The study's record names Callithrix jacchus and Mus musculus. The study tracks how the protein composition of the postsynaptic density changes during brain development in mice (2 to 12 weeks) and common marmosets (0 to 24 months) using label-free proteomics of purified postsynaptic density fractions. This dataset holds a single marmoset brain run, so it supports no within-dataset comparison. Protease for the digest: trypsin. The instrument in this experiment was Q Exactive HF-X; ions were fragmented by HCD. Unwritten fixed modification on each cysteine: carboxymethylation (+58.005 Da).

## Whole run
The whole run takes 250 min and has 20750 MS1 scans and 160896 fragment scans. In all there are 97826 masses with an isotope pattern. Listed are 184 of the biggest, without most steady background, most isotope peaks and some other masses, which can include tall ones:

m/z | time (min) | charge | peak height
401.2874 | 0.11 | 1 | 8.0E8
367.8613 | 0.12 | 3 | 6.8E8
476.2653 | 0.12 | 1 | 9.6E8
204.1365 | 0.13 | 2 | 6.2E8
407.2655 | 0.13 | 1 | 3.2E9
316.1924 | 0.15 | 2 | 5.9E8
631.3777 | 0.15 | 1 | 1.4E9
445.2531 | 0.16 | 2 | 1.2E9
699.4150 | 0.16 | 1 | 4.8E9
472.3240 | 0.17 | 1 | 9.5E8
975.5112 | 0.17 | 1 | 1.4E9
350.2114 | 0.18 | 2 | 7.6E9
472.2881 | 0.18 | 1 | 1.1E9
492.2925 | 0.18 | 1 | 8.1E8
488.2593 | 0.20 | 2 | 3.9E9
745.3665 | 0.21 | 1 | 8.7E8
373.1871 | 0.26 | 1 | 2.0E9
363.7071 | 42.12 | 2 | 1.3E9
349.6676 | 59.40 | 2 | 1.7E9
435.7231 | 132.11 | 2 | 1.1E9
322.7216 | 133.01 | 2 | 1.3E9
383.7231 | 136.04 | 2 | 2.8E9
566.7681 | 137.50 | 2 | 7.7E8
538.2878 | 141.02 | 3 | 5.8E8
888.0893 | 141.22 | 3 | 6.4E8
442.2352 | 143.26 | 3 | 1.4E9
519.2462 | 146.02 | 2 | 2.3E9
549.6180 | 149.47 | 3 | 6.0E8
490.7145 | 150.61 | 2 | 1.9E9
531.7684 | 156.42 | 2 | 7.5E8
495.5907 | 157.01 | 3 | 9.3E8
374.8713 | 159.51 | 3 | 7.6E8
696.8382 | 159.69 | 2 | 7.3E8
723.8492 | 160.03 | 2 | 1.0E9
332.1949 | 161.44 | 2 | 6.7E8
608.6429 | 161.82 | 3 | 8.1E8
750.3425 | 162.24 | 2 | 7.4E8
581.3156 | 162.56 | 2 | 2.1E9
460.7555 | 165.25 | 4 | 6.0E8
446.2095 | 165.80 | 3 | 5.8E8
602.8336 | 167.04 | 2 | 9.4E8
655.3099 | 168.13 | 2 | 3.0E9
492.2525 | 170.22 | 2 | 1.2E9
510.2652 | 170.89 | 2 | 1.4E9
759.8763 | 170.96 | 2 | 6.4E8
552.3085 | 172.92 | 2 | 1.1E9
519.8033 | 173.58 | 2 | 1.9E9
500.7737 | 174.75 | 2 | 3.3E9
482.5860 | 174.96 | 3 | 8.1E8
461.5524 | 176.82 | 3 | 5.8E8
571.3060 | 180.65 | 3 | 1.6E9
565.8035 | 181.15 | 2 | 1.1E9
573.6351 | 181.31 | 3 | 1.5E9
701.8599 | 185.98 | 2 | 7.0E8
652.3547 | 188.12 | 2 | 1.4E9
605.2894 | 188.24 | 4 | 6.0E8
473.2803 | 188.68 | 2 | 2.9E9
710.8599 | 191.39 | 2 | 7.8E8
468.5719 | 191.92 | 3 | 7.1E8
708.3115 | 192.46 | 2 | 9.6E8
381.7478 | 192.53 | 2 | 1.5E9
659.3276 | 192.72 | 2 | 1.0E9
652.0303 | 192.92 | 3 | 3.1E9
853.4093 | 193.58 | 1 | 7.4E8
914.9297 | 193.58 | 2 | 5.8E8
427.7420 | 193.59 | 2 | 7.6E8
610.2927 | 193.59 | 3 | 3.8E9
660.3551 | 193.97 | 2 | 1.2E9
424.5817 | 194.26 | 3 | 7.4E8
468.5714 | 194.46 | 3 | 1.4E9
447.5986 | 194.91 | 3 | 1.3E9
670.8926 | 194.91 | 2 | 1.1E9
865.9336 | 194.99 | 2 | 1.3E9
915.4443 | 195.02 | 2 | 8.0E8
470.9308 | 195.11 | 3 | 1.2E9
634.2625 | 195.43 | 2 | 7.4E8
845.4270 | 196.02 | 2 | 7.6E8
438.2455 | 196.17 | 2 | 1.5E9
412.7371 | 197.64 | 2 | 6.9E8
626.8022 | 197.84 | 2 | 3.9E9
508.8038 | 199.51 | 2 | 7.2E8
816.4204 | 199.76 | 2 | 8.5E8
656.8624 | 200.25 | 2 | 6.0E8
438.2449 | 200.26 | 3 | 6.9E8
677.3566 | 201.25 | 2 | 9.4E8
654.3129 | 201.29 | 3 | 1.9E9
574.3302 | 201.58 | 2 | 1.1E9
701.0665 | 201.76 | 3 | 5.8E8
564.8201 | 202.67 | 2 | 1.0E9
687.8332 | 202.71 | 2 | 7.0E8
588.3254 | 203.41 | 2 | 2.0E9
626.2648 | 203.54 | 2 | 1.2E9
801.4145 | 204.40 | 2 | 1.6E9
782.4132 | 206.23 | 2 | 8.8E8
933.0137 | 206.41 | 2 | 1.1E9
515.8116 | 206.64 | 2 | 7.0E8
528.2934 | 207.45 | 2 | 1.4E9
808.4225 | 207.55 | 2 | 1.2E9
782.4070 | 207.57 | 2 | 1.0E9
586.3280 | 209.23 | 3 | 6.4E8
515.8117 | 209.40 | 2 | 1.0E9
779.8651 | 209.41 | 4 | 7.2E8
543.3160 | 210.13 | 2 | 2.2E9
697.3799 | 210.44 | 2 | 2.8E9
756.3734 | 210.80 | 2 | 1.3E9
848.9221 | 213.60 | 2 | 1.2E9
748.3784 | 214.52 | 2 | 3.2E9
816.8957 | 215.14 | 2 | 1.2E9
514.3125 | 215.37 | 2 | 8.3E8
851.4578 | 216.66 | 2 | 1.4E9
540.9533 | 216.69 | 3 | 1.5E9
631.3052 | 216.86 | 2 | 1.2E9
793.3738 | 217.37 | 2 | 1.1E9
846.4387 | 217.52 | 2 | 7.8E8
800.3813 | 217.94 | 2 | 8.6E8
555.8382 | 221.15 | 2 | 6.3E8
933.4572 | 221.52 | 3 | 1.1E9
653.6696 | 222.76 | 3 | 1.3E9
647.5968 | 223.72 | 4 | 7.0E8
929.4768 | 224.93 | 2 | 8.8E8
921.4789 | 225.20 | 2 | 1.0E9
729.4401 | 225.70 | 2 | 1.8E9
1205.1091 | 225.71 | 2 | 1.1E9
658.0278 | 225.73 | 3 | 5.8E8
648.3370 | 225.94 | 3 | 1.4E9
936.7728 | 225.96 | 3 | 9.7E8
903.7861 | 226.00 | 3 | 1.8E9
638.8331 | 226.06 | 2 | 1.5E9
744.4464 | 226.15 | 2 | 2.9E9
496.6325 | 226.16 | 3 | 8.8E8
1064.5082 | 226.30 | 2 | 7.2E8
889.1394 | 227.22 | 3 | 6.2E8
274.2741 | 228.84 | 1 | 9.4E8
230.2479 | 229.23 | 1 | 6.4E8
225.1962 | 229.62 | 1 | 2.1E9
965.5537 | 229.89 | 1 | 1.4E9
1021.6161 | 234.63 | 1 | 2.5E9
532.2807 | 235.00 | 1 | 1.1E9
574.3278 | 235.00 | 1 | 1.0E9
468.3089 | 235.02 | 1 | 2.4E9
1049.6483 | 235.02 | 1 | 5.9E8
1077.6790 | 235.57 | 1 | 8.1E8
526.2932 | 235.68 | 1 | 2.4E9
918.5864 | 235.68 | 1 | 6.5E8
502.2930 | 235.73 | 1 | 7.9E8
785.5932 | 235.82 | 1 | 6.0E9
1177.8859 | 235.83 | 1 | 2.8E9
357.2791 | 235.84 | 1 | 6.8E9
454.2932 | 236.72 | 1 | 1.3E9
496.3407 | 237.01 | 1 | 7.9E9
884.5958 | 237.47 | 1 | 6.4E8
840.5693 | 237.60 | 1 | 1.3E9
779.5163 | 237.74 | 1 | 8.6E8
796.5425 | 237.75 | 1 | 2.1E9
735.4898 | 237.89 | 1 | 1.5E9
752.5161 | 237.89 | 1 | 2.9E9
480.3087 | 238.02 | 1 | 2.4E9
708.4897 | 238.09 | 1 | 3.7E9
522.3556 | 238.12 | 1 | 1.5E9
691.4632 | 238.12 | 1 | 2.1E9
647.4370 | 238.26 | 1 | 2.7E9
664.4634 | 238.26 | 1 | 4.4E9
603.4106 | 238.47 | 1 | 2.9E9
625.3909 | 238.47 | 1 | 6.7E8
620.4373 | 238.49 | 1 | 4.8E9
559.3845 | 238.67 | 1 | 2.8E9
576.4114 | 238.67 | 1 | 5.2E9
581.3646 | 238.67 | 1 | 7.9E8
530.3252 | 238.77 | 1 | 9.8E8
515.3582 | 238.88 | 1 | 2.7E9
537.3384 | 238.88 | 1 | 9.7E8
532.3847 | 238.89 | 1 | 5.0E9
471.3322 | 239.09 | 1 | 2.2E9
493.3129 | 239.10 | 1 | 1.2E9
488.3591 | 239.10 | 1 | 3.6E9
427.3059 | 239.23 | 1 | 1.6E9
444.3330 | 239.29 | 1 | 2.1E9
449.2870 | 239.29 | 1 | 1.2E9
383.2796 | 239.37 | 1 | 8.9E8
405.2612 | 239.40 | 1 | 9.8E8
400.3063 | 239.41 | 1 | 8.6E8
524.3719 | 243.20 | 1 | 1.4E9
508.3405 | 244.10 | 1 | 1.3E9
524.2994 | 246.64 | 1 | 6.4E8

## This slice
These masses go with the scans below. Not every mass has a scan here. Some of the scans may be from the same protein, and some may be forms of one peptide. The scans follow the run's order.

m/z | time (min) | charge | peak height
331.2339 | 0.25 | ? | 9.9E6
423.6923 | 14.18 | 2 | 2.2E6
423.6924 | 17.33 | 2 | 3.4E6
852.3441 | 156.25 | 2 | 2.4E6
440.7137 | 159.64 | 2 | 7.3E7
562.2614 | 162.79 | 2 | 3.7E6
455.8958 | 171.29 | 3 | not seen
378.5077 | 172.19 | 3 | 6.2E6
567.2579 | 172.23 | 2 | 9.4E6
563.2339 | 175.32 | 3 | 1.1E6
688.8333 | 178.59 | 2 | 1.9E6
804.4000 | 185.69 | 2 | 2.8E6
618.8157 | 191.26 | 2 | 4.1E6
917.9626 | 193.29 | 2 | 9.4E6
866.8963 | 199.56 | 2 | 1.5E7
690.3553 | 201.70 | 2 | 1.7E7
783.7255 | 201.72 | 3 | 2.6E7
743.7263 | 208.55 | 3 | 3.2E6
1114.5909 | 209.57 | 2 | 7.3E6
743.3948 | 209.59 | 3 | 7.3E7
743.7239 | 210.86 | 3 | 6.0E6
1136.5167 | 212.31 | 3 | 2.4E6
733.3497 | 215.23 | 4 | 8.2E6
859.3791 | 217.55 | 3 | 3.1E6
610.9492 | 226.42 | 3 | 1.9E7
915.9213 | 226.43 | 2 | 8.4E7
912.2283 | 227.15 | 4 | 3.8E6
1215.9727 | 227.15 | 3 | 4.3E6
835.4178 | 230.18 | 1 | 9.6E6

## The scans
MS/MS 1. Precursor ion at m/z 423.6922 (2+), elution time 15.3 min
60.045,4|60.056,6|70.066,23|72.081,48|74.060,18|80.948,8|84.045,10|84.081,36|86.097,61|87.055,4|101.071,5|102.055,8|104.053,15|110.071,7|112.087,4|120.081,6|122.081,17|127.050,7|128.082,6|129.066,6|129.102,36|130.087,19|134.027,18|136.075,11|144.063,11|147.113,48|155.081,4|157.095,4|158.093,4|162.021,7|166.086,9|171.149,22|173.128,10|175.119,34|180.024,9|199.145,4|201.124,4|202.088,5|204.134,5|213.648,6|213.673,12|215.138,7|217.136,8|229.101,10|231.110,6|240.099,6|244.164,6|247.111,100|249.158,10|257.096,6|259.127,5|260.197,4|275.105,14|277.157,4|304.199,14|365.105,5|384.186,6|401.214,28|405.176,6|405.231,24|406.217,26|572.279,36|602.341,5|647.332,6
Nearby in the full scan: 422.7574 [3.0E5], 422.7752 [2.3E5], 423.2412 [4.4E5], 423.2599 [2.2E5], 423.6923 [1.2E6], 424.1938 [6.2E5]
Likeliest peptide: CLGNPER
Reliability: 0.45
Lower-ranked matches: another sequence or form (confidence 0.55)
Peaks accounted for: 70.066 Imm-P, 84.045 Imm-E-H2O, 86.097 Imm-L/I, 87.055 Imm-N, 102.055 Imm-E, 112.087 Imm-R-NH3, 134.027 a1, 158.093 y1-NH3, 175.119 y1, 247.111 a2, 257.096 b2-H2O, 275.105 b2, 384.186 y3-NH3, 401.214 y3, 572.279 y5

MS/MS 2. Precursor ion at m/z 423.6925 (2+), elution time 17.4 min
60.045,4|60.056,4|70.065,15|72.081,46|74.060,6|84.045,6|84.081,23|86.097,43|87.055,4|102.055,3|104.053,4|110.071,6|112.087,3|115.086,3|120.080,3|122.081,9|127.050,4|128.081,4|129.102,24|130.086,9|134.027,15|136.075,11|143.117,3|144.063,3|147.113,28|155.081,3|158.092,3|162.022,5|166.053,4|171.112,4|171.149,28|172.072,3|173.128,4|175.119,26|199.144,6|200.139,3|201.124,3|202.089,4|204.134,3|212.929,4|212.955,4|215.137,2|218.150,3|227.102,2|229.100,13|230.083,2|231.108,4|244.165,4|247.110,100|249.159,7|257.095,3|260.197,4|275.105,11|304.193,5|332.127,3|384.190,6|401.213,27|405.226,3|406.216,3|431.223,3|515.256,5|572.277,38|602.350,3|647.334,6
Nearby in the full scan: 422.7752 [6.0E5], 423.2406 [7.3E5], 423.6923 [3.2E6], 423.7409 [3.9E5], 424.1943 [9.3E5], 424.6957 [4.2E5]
Likeliest peptide: CLGNPER
Reliability: 0.90
Peaks accounted for: 70.065 Imm-P, 84.045 Imm-E-H2O, 86.097 Imm-L/I, 87.055 Imm-N, 102.055 Imm-E, 112.087 Imm-R-NH3, 134.027 a1, 143.117 int(LG-CO), 158.092 y1-NH3, 171.112 int(LG), 172.072 int(GN), 175.119 y1, 227.102 int(PE), 247.110 a2, 257.095 b2-H2O, 275.105 b2, 332.127 b3, 384.190 y3-NH3, 401.213 y3, 515.256 y4, 572.277 y5

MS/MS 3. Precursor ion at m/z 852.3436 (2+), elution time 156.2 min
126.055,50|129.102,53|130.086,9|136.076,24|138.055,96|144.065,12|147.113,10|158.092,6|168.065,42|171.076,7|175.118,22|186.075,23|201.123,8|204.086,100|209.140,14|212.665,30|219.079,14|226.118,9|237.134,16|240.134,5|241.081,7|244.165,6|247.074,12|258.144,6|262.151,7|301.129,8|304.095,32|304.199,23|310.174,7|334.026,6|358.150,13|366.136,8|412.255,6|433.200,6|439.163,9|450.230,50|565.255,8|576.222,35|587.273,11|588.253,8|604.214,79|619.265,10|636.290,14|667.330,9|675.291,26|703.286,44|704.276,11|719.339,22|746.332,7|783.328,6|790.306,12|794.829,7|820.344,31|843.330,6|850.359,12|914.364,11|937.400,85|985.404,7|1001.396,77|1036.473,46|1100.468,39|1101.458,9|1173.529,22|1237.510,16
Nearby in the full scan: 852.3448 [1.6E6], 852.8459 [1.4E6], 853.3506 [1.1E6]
Likeliest peptide: DMGYHVSMM[Oxidation]ADSTSR
Reliability: 0.90
Lower-ranked matches: DMGYHVSM[Oxidation]MADSTSR (confidence 0.10)
The fragments leave the site open.
Peaks accounted for, assuming the first: 136.076 Imm-Y, 158.092 y1-NH3, 175.118 y1, 219.079 a2, 247.074 b2, 262.151 y2, 304.095 b3, 358.150 int(GYH), 433.200 y4-NH3, 450.230 y4, 565.255 y5, 576.222 a5, 604.214 b5, 619.265 y11(2+), 636.290 y6, 675.291 a6, 703.286 b6, 783.328 y7, 790.306 b7, 794.829 y14(2+), 820.344 parent-CH4SO(2+), 843.330 parent-H2O(2+), 914.364 y8, 937.400 y9-CH4SO, 1001.396 y9, 1036.473 y10-CH4SO, 1100.468 y10, 1173.529 y11-CH4SO, 1237.510 y11

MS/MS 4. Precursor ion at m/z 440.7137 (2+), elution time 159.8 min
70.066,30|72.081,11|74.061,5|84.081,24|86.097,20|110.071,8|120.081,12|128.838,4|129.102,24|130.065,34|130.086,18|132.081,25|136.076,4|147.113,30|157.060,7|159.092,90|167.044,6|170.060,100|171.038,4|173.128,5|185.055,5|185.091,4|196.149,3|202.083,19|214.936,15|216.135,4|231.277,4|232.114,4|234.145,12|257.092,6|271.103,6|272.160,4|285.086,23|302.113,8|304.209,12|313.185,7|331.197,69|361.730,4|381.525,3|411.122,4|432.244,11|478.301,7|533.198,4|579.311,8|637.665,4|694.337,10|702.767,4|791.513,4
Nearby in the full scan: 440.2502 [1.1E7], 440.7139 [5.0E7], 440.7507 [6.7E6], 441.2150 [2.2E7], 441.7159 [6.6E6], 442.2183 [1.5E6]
Likeliest peptide: WDFTPSK
Reliability: 0.99
Peaks accounted for: 70.066 Imm-P, 74.061 Imm-T, 84.081 Imm-K-NH3, 120.081 Imm-F, 129.102 y1-H2O, 130.086 y1-NH3, 147.113 y1, 159.092 Imm-W, 185.091 int(PS), 216.135 y2-H2O, 234.145 y2, 302.113 b2, 313.185 y3-H2O, 331.197 y3, 432.244 y4, 579.311 y5, 694.337 y6

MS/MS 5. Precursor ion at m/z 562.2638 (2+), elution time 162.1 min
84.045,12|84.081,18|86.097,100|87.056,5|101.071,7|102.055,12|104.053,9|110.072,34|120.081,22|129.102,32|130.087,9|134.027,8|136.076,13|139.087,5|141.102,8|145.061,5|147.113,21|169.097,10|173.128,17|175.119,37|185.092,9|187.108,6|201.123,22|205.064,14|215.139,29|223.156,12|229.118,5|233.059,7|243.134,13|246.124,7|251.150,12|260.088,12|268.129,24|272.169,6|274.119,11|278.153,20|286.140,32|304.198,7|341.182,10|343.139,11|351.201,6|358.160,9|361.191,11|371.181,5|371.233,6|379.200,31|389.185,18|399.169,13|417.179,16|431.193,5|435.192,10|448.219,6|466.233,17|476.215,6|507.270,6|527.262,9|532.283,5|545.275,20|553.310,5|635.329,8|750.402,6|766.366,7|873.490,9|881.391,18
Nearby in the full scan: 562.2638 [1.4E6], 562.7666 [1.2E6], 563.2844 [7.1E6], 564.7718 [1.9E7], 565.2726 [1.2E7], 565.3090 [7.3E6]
Likeliest peptide: LEDMQNAFR
Reliability: 0.80
Lower-ranked matches: another sequence or form (confidence 0.20)
Peaks accounted for: 84.045 Imm-E-H2O, 86.097 Imm-L/I, 87.056 Imm-N, 101.071 Imm-Q, 102.055 Imm-E, 104.053 Imm-M, 120.081 Imm-F, 175.119 y1, 215.139 a2, 243.134 b2, 358.160 b3, 507.270 y4, 635.329 y5, 766.366 y6, 881.391 y7

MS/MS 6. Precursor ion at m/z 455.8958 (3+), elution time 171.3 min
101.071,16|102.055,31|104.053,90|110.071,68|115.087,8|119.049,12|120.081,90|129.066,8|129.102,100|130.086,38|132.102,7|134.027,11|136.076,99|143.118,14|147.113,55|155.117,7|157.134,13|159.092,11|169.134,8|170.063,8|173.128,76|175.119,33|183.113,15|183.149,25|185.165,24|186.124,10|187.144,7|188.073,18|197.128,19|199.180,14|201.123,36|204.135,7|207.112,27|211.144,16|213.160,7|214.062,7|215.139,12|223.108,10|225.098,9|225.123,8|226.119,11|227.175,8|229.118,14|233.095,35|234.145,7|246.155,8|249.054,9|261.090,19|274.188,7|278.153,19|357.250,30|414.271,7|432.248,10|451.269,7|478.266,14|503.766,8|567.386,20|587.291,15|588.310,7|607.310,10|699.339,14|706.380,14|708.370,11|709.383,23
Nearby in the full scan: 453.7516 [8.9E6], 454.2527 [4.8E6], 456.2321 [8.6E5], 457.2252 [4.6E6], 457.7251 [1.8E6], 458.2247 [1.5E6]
Likeliest peptide: MEVDGKVESIMK
Reliability: 0.99
Peaks accounted for: 102.055 Imm-E, 104.053 Imm-M, 129.102 y1-H2O, 130.086 y1-NH3, 147.113 y1, 233.095 a2, 261.090 b2, 278.153 y2, 478.266 y4, 503.766 y9(2+), 607.310 y5, 706.380 y6

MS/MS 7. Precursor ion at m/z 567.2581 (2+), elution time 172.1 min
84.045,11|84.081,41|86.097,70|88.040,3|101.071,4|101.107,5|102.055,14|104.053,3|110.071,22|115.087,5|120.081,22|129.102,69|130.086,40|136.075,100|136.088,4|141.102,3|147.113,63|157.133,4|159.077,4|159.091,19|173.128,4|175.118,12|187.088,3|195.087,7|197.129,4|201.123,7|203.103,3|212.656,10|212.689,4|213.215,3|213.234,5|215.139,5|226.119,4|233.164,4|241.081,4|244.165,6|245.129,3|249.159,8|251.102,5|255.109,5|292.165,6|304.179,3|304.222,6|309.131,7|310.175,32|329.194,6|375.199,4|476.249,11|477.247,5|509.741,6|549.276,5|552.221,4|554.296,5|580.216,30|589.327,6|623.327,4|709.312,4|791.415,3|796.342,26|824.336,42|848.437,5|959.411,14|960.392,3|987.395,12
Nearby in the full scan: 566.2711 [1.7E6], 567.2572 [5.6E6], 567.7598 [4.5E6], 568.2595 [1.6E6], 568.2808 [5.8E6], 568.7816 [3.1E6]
Likeliest peptide: DRFCPFYK
Reliability: 0.95
Peaks accounted for: 84.081 Imm-K-NH3, 88.040 a1, 101.107 Imm-K, 120.081 Imm-F, 129.102 y1-H2O, 130.086 y1-NH3, 136.075 Imm-Y, 147.113 y1, 245.129 int(PF), 255.109 b2-NH3, 292.165 y2-H2O, 310.175 y2, 509.741 y7(2+), 552.221 a4, 554.296 y4, 580.216 b4, 796.342 a6, 824.336 b6, 987.395 b7

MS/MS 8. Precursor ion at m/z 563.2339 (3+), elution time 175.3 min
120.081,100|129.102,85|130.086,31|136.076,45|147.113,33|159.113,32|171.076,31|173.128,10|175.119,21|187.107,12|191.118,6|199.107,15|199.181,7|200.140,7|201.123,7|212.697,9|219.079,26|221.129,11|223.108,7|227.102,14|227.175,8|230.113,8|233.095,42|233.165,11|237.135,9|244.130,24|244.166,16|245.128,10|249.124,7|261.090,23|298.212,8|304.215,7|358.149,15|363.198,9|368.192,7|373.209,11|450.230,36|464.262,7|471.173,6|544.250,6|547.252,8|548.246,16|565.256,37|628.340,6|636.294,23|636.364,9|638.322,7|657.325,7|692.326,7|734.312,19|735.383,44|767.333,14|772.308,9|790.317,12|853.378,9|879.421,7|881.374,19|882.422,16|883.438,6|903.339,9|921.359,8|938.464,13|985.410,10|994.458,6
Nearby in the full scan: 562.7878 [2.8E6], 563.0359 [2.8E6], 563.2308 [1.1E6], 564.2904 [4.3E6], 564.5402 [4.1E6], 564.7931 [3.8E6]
Against scan 3, this peptide measures about 15.99 Da lighter. The peaks in common include scan 3's b7, y1, y4, y5 and y6. Moved by the same mass: that scan's y7 to 767.333, y9 to 985.410.
Likeliest peptide: DMGYHVSMMADSTSR
Reliability: 0.99
Peaks accounted for: 136.076 Imm-Y, 175.119 y1, 219.079 a2, 358.149 int(GYH), 363.198 y3, 450.230 y4, 565.256 y5, 636.294 y6, 767.333 y7, 772.308 b7-H2O, 790.317 b7, 903.339 b8-H2O, 921.359 b8, 985.410 y9

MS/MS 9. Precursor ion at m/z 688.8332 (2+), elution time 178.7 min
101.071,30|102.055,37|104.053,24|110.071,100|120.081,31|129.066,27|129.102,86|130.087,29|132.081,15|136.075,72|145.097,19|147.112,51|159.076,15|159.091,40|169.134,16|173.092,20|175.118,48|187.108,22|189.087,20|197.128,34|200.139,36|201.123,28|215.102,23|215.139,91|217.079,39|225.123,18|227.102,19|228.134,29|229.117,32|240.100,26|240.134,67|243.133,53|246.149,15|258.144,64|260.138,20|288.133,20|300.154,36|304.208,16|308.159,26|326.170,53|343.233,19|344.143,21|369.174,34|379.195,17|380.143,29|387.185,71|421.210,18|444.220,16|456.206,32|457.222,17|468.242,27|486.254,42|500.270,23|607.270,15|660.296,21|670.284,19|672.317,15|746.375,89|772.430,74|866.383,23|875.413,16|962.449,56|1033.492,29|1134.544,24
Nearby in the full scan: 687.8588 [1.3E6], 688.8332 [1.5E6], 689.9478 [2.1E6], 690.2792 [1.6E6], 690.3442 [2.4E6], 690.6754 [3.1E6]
Likeliest peptide: ELTASEPEVCIK
Reliability: 0.99
Peaks accounted for: 102.055 a1, 129.102 y1-H2O, 130.087 y1-NH3, 147.112 y1, 215.139 a2, 225.123 b2-H2O, 243.133 b2, 326.170 b3-H2O, 421.210 y3, 746.375 y6, 875.413 y7, 962.449 y8, 1033.492 y9

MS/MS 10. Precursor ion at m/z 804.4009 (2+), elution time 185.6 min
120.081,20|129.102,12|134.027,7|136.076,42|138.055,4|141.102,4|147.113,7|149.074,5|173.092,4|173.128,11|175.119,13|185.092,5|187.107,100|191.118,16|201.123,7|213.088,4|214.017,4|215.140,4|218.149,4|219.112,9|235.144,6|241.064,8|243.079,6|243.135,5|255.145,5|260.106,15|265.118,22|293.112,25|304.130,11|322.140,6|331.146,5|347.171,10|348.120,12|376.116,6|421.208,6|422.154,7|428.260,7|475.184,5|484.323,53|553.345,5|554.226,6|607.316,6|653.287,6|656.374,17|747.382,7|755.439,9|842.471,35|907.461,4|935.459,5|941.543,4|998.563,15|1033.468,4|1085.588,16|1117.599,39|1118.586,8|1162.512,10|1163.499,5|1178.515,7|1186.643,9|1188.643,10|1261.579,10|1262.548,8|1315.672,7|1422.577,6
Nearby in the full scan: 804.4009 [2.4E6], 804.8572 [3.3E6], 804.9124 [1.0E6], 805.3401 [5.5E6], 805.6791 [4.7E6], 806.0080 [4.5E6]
Likeliest peptide: YEETSGVSVGDPVLR
Reliability: 0.99
Peaks accounted for: 136.076 Imm-Y, 175.119 y1, 265.118 a2, 293.112 b2, 422.154 b3, 484.323 y4, 656.374 y6, 755.439 y7, 842.471 y8, 941.543 y9, 998.563 y10, 1085.588 y11, 1186.643 y12, 1315.672 y13

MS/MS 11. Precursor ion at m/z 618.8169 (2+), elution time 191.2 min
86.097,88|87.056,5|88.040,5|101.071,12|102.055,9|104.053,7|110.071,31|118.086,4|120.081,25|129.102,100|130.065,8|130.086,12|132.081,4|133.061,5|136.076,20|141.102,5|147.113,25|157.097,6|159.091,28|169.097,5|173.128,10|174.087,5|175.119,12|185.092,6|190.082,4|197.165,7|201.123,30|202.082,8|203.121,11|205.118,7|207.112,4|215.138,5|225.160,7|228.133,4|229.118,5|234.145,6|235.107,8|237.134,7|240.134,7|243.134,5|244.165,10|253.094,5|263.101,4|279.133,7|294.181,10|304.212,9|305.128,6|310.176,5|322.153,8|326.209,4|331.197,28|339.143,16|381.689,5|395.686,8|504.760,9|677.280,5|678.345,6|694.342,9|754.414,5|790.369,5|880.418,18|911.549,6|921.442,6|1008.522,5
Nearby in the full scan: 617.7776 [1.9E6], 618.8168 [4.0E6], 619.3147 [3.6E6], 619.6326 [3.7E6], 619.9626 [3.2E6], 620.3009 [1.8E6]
Relative to scan 4, this peptide measures about 356.21 Da heavier. The peaks in common include that scan's y1, y2, y3 and y6.
Likeliest peptide: DIKWDFTPSK
Reliability: 0.99
Peaks accounted for: 86.097 Imm-L/I, 88.040 a1, 120.081 Imm-F, 129.102 y1-H2O, 130.086 y1-NH3, 147.113 y1, 159.091 Imm-W, 201.123 a2, 229.118 b2, 234.145 y2, 331.197 y3, 504.760 y8(2+), 694.342 y6, 880.418 y7, 1008.522 y8

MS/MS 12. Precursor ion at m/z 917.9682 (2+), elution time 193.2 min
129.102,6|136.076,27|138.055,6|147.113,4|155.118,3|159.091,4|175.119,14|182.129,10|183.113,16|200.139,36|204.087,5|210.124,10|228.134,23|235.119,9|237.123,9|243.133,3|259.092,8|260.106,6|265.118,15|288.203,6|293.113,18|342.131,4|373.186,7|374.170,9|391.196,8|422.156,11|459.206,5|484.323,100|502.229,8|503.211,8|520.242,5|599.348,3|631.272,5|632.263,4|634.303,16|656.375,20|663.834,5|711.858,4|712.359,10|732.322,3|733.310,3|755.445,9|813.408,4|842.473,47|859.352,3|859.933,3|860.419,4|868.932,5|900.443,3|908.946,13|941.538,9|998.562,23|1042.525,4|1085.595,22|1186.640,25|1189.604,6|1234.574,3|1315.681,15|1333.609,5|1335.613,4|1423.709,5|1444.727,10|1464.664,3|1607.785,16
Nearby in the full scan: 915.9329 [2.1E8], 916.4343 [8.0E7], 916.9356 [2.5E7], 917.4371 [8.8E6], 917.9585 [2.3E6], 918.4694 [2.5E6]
Against scan 10, this peptide measures about 227.13 Da heavier. Shared peaks include scan 10's y6, y7, y8, y9, y10, y11, y12 and y13. Moved by the same mass: that scan's b2 to 520.242 (b4 here).
Likeliest peptide: QVYEETSGVSVGDPVLR
Reliability: 0.99
Peaks accounted for: 136.076 Imm-Y, 175.119 y1, 200.139 a2, 210.124 b2-H2O, 228.134 b2, 259.092 int(EE), 265.118 int(YE-CO), 288.203 y2, 293.113 int(YE), 373.186 b3-H2O, 374.170 b3-NH3, 391.196 b3, 422.156 int(YEE), 484.323 y4, 502.229 b4-H2O, 503.211 b4-NH3, 520.242 b4, 599.348 y5, 631.272 b5-H2O, 656.375 y6, 732.322 b6-H2O, 733.310 b6-NH3, 755.445 y7, 842.473 y8, 941.538 y9, 998.562 y10, 1085.595 y11, 1186.640 y12, 1315.681 y13, 1444.727 y14, 1607.785 y15

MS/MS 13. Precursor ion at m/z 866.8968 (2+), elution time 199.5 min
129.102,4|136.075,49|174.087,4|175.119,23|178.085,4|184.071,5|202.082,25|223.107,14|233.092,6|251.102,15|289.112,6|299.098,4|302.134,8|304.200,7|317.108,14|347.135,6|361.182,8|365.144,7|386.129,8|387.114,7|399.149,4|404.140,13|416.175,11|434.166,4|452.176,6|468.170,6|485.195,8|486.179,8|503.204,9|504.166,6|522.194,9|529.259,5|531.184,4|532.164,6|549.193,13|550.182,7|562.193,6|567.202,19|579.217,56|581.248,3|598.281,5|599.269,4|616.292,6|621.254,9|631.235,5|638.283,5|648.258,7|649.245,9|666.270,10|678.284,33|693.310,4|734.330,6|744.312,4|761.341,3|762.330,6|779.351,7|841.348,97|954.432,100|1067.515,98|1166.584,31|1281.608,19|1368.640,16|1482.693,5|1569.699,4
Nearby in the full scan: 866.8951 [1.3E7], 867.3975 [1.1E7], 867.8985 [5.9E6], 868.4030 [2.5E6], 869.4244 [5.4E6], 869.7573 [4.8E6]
Likeliest peptide: YSNSDVIIYVGCGER
Reliability: 0.99
Peaks accounted for: 136.075 Imm-Y, 174.087 int(SN-CO), 175.119 y1, 184.071 int(SN-H2O), 202.082 int(SN), 223.107 a2, 233.092 b2-H2O, 251.102 b2, 289.112 int(SNS), 299.098 int(NSD-H2O), 302.134 int(SDV), 317.108 int(NSD), 347.135 b3-H2O, 361.182 y3, 365.144 b3, 404.140 int(SNSD), 416.175 int(NSDV), 434.166 b4-H2O, 452.176 b4, 522.194 y4, 549.193 b5-H2O, 562.193 y5-NH3, 567.202 b5, 579.217 y5, 648.258 b6-H2O, 649.245 b6-NH3, 666.270 b6, 678.284 y6, 761.341 b7-H2O, 762.330 b7-NH3, 779.351 b7, 841.348 y7, 954.432 y8, 1067.515 y9, 1166.584 y10, 1281.608 y11, 1368.640 y12, 1482.693 y13

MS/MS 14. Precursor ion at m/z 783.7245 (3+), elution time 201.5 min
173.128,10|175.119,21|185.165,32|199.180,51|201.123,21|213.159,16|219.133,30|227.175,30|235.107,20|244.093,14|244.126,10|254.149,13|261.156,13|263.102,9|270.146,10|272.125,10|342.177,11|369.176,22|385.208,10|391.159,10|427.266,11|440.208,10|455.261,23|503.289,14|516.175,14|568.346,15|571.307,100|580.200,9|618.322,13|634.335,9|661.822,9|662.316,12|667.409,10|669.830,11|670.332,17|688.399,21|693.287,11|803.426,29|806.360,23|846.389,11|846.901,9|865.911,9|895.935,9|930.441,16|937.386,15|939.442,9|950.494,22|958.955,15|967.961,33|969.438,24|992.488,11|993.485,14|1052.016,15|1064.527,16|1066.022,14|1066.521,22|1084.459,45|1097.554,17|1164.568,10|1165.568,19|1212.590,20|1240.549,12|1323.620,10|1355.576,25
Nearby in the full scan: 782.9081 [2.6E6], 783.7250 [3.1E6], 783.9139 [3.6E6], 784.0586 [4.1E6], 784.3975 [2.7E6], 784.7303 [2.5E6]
Likeliest peptide: ILDEDKESTFGYVHGVSGPVVT
Reliability: 0.90
Peaks accounted for: 199.180 a2, 201.123 y2-H2O, 219.133 y2, 227.175 b2, 254.149 int(GPV), 846.389 b15(2+), 895.935 b16(2+), 930.441 b8, 939.442 b17(2+), 958.955 b18-H2O(2+), 967.961 b18(2+), 1066.022 b20(2+), 1066.521 b20(2+)+i

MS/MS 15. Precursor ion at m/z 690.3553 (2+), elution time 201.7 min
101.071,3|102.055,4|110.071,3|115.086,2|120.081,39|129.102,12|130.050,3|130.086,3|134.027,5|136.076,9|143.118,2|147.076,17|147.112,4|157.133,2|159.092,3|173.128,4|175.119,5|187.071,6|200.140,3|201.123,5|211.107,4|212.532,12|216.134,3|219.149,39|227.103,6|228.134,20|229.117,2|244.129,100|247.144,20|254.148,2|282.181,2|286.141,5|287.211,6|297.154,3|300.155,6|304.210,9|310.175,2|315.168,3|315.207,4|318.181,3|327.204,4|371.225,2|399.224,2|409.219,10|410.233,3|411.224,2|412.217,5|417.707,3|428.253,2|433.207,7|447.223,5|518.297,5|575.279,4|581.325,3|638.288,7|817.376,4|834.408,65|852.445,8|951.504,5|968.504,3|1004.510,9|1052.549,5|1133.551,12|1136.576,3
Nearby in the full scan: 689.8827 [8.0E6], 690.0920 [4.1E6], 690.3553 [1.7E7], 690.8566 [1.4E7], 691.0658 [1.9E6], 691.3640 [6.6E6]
Likeliest peptide: FVEGLPVNDFSR
Reliability: 0.90
Peaks accounted for: 102.055 Imm-E, 120.081 Imm-F, 175.119 y1, 219.149 a2, 247.144 b2, 286.141 int(VEG), 300.155 int(EGL), 399.224 int(VEGL), 409.219 y3, 417.707 y7(2+), 433.207 b4, 638.288 y5, 817.376 y7-NH3, 834.408 y7, 1004.510 y9, 1133.551 y10

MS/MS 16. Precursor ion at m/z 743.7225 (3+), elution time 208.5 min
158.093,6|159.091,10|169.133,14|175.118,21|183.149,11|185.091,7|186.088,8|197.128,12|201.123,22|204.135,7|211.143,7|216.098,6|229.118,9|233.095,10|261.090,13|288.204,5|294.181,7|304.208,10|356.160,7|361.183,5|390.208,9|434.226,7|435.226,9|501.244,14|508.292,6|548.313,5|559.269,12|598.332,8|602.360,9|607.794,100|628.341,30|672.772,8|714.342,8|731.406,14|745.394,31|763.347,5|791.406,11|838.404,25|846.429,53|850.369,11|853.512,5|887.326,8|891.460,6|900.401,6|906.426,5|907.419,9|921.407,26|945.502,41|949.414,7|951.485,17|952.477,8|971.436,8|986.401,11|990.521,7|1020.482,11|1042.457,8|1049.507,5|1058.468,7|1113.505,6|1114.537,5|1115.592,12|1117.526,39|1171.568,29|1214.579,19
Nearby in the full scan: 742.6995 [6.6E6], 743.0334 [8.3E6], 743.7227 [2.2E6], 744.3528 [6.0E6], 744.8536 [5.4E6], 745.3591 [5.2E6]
Likeliest peptide: IGSHITGGDIYGIVN[Deamidated]ENSLIR
Reliability: 0.99
Peaks accounted for: 158.093 y1-NH3, 175.118 y1, 216.098 int(TGG), 288.204 y2, 508.292 b5, 602.360 y5, 731.406 y6, 745.394 y13-NH3(2+), 838.404 b9, 846.429 y7, 906.426 b18-NH3(2+), 945.502 y8, 951.485 b10, 1114.537 b11, 1115.592 y10, 1171.568 b12

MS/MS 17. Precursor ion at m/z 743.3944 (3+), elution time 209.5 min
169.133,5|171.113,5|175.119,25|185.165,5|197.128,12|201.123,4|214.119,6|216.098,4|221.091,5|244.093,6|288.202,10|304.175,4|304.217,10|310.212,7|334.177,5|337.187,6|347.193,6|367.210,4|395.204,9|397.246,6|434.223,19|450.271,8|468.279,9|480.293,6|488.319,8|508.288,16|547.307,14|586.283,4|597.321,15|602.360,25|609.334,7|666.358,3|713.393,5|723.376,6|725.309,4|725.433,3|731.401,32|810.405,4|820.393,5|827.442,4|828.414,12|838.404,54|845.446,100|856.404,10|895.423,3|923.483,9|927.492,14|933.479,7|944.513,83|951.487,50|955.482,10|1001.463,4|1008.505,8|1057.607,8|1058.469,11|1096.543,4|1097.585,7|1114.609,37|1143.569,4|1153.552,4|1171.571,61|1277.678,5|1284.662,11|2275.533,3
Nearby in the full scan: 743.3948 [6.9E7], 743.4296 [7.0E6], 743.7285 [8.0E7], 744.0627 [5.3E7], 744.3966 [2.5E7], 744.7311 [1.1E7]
Compared with scan 16, the neutral mass is about 0.98 Da lighter. The peaks in common include that scan's b5, b9, b10, b12, y1, y2, y5 and y6. Shifted by that mass: scan 16's y7 to 845.446, y8 to 944.513, y10 to 1114.609.
Likeliest peptide: IGSHITGGDIYGIVNENSLIR
Reliability: 0.99
Peaks accounted for: 171.113 b2, 175.119 y1, 201.123 int(SL), 214.119 int(VN), 216.098 int(TGG), 221.091 int(YG), 244.093 int(NE), 288.202 y2, 334.177 int(IYG), 367.210 a4, 395.204 b4, 480.293 a5, 488.319 y4, 508.288 b5, 586.283 b12(2+), 602.360 y5, 609.334 b6, 666.358 b7, 713.393 y6-H2O, 723.376 b8, 731.401 y6, 810.405 a9, 820.393 b9-H2O, 827.442 y7-H2O, 828.414 y7-NH3, 838.404 b9, 845.446 y7, 927.492 y8-NH3, 933.479 b10-H2O, 944.513 y8, 951.487 b10, 1057.607 y9, 1096.543 b11-H2O, 1097.585 y10-NH3, 1114.609 y10, 1143.569 a12, 1153.552 b12-H2O, 1171.571 b12, 1277.678 y11, 1284.662 b13

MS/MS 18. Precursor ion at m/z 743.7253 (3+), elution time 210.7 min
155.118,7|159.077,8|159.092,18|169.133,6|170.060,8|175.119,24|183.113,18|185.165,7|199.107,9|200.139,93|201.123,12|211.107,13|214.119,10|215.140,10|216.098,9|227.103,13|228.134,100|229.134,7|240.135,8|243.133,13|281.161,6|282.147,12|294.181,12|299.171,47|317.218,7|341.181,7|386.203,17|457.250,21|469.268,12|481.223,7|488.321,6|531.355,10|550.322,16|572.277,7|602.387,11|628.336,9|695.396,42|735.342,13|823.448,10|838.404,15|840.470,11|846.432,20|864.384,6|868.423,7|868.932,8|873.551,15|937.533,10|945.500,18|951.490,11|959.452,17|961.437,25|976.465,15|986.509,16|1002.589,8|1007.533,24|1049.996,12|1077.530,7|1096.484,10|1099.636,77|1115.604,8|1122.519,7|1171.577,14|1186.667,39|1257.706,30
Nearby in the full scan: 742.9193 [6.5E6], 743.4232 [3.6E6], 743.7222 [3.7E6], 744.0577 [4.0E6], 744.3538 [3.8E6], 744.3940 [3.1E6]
Likeliest peptide: IGSHITGGDIYGIVNEN[Deamidated]SLIR
Reliability: 0.50
Lower-ranked matches: IGSHITGGDIYGIVN[Deamidated]ENSLIR (confidence 0.40)
The fragments leave the site open.
Peaks accounted for, assuming the first: 175.119 y1, 240.135 b3-H2O, 488.321 y4, 838.404 b9, 846.432 y7, 945.500 y8, 951.490 b10, 986.509 y18(2+), 1115.604 y10, 1171.577 b12

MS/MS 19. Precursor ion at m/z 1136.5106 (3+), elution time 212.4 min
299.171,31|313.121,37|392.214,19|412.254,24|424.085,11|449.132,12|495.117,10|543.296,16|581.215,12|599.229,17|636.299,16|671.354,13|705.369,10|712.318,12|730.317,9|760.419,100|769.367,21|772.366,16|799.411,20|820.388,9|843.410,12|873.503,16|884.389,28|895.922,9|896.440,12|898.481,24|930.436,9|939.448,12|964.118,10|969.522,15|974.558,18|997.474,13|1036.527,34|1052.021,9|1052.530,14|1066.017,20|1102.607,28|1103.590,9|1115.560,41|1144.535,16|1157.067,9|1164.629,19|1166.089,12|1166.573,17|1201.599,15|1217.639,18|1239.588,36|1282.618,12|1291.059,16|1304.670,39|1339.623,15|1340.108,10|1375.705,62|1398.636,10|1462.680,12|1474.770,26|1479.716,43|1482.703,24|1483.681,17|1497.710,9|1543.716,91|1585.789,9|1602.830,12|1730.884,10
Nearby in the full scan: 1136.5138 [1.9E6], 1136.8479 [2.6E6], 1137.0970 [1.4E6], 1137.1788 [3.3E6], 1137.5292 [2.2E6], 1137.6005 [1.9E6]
Against scan 14, the neutral mass is about 1058.36 Da heavier. The peaks in common include that scan's b8, b16(2+), b17(2+) and b20(2+).
Likeliest peptide: ILDEDKESTFGYVHGVSGPVVTACDM[Oxidation]AGAAMY
Reliability: 0.90
Peaks accounted for: 313.121 y2, 843.410 b7, 895.922 b16(2+), 930.436 b8, 939.448 b17(2+), 1066.017 b20(2+), 1115.560 b21(2+), 1157.067 b22-H2O(2+), 1166.089 b22(2+), 1201.599 b23(2+), 1339.623 b25(2+), 1398.636 b12, 1479.716 b13-H2O, 1497.710 b13

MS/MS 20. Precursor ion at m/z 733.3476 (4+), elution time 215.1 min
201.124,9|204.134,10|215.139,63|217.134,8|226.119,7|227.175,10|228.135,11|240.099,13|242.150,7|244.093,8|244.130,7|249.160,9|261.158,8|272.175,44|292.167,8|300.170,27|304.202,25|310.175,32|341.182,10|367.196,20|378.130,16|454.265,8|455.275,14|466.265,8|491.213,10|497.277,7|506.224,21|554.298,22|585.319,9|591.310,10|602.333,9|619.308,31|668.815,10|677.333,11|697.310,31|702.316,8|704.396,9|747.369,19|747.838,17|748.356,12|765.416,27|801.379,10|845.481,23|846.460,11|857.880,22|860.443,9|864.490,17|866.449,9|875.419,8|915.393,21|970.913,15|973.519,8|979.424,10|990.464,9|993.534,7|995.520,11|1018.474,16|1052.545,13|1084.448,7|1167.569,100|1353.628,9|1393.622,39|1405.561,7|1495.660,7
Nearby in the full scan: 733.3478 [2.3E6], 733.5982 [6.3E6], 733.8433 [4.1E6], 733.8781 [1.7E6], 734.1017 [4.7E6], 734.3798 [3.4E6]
Likeliest peptide: LIKDDFLQQN[Deamidated]GYTPYDRFCPFYK
Reliability: 0.90
Peaks accounted for: 227.175 b2, 292.167 y2-H2O, 310.175 y2, 378.130 int(DDF), 491.213 int(DDFL), 506.224 int(KDDF), 554.298 y4, 585.319 b5, 697.310 y10(2+), 747.838 y11(2+), 845.481 b7, 857.880 y13(2+), 915.393 y14(2+), 970.913 y15-NH3(2+), 973.519 b8, 979.424 y15(2+), 1018.474 y7, 1393.622 y10

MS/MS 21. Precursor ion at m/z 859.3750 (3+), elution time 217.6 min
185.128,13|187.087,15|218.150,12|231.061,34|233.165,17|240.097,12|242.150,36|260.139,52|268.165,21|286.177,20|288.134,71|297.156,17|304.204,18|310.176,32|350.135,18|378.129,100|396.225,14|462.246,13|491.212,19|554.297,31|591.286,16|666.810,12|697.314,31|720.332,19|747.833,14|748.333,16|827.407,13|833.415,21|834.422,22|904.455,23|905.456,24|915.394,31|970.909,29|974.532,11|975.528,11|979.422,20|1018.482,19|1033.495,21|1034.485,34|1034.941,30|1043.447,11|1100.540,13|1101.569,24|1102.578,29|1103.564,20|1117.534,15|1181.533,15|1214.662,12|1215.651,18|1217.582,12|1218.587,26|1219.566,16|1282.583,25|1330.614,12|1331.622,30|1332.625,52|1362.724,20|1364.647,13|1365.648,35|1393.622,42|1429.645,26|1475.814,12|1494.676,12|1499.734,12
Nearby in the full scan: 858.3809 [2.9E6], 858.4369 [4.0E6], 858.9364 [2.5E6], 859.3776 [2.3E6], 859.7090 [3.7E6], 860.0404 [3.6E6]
Relative to scan 20, the neutral mass is about 354.26 Da lighter. Shared peaks include scan 20's y2, y4, y7, y10, y10(2+), y11(2+), y14(2+) and y15(2+). Moved by the same mass: scan 20's b5 to 231.061 (b2 here), b7 to 491.212 (b4 here).
Likeliest peptide: DDFLQQN[Deamidated]GYTPYDRFCPFYK
Reliability: 0.95
Peaks accounted for: 231.061 b2, 310.176 y2, 350.135 a3, 378.129 b3, 491.212 b4, 554.297 y4, 697.314 y10(2+), 747.833 y11(2+), 748.333 y11(2+)+i, 915.394 y14(2+), 970.909 y15-NH3(2+), 979.422 y15(2+), 1018.482 y7, 1034.941 y16-NH3(2+), 1043.447 y16(2+), 1393.622 y10, 1494.676 y11

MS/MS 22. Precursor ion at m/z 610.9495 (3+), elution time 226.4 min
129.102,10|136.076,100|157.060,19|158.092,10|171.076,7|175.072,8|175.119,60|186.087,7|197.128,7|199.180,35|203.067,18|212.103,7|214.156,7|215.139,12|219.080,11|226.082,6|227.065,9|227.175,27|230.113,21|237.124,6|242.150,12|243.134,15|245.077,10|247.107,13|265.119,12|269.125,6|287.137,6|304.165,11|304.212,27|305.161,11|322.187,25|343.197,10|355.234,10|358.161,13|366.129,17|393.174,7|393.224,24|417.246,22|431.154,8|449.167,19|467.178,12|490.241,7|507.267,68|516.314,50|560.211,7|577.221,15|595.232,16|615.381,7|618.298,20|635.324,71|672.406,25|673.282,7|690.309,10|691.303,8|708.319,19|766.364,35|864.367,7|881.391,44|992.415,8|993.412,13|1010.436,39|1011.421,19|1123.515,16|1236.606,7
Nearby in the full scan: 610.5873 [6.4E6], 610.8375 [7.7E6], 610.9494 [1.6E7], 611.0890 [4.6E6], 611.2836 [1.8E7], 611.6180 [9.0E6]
Likeliest peptide: SDYTQLLEDMQNAFR
Reliability: 0.99
Peaks accounted for: 136.076 Imm-Y, 158.092 y1-NH3, 175.072 a2, 175.119 y1, 186.087 int(NA), 199.180 int(LL-CO), 203.067 b2, 212.103 int(TQ-H2O), 214.156 int(QL-CO), 215.139 int(LE-CO), 227.065 int(ED-H2O), 227.175 int(LL), 230.113 int(TQ), 237.124 int(YT-CO), 242.150 int(QL), 243.134 int(LE), 245.077 int(ED), 247.107 int(YT-H2O), 265.119 int(YT), 305.161 y2-NH3, 322.187 y2, 343.197 int(TQL), 355.234 int(QLL), 358.161 int(LED), 366.129 b3, 393.174 int(YTQ), 393.224 y3, 449.167 b4-H2O, 467.178 b4, 490.241 y4-NH3, 507.267 y4, 577.221 b5-H2O, 595.232 b5, 618.298 y5-NH3, 635.324 y5, 690.309 b6-H2O, 708.319 b6, 766.364 y6, 864.367 y7-NH3, 881.391 y7, 993.412 y8-NH3, 1010.436 y8, 1123.515 y9, 1236.606 y10

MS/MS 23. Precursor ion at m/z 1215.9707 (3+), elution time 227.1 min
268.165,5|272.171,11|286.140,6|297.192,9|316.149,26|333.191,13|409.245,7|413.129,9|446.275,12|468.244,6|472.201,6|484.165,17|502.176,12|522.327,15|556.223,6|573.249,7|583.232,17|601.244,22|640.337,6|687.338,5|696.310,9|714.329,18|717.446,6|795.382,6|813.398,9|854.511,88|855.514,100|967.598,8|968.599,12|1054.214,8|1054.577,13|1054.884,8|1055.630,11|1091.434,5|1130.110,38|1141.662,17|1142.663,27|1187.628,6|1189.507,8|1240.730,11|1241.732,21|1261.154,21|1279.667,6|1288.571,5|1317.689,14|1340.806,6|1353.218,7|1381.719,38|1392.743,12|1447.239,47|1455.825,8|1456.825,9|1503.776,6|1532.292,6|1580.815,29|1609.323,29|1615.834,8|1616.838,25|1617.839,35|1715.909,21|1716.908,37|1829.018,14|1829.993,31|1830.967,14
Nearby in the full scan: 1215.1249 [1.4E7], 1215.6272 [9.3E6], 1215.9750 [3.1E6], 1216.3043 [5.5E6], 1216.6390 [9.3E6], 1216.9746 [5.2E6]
Likeliest peptide: SVELGPGIMGAIFDGIQRPLSDISSQTQSIYIPR
Reliability: 0.90
Peaks accounted for: 268.165 int(LGP), 272.171 y2, 286.140 int(DGI), 316.149 b3, 468.244 b5-H2O, 640.337 b7, 1130.110 y20(2+), 1187.628 y21(2+), 1261.154 y22(2+), 1279.667 y11, 1317.689 y23(2+), 1353.218 y24(2+), 1381.719 y25(2+), 1392.743 y12, 1447.239 y26(2+), 1503.776 y27(2+), 1532.292 y28(2+), 1580.815 y29(2+), 1609.323 y30(2+)

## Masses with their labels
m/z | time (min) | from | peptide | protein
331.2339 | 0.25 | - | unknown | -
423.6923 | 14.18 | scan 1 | CLGNPER (only a guess) | ATP6V1A, if the peptide is right
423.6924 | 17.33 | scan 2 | CLGNPER | ATP6V1A
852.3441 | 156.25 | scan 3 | DMGYHVSMM[Oxidation]ADSTSR (site uncertain) | ATP6V1A
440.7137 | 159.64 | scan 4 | WDFTPSK | ATP6V1A
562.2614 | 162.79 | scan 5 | LEDMQNAFR (uncertain) | ATP6V1A, if the peptide is right
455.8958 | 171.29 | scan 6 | MEVDGKVESIMK | ATP6V1A
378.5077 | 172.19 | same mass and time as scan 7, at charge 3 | DRFCPFYK | ATP6V1A
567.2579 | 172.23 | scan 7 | DRFCPFYK | ATP6V1A
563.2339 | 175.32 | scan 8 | DMGYHVSMMADSTSR | ATP6V1A
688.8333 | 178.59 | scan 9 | ELTASEPEVCIK | PDE4B
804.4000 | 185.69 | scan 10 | YEETSGVSVGDPVLR | ATP6V1A
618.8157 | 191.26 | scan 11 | DIKWDFTPSK | ATP6V1A
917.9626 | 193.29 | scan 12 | QVYEETSGVSVGDPVLR | ATP6V1A
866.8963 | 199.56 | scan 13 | YSNSDVIIYVGCGER | ATP6V1A
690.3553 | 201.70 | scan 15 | FVEGLPVNDFSR | MDH1
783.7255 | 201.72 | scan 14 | ILDEDKESTFGYVHGVSGPVVT | ATP6V1A
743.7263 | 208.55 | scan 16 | IGSHITGGDIYGIVN[Deamidated]ENSLIR | ATP6V1A
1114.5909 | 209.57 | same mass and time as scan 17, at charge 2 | IGSHITGGDIYGIVNENSLIR | ATP6V1A
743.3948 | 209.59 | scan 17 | IGSHITGGDIYGIVNENSLIR | ATP6V1A
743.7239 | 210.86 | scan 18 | IGSHITGGDIYGIVNEN[Deamidated]SLIR (site uncertain) | ATP6V1A
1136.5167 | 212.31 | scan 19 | ILDEDKESTFGYVHGVSGPVVTACDM[Oxidation]AGAAMY | ATP6V1A
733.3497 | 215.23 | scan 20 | LIKDDFLQQN[Deamidated]GYTPYDRFCPFYK | ATP6V1A
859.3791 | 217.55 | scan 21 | DDFLQQN[Deamidated]GYTPYDRFCPFYK | ATP6V1A
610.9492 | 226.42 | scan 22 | SDYTQLLEDMQNAFR | ATP6V1A
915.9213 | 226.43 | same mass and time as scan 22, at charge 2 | SDYTQLLEDMQNAFR | ATP6V1A
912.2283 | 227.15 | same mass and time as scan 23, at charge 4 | SVELGPGIMGAIFDGIQRPLSDISSQTQSIYIPR | ATP6V1A
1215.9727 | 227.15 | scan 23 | SVELGPGIMGAIFDGIQRPLSDISSQTQSIYIPR | ATP6V1A
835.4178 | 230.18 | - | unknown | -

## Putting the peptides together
- Scans 2, 3, 4, 6, 7, 8, 10, 11, 12, 13, 14, 16, 17, 18, 19, 20, 21, 22 and 23: 16 peptides of V-type proton ATPase catalytic subunit A (ATP6V1A, A0A8J8XGP7). These scans cover residues 10-41, 66-82, 88-121, 131-140, 144-164, 267-281, 297-308, 340-354, 395-401, 515-537 and 600-614 of its 618 residues. Scans 1 and 5 may belong here too.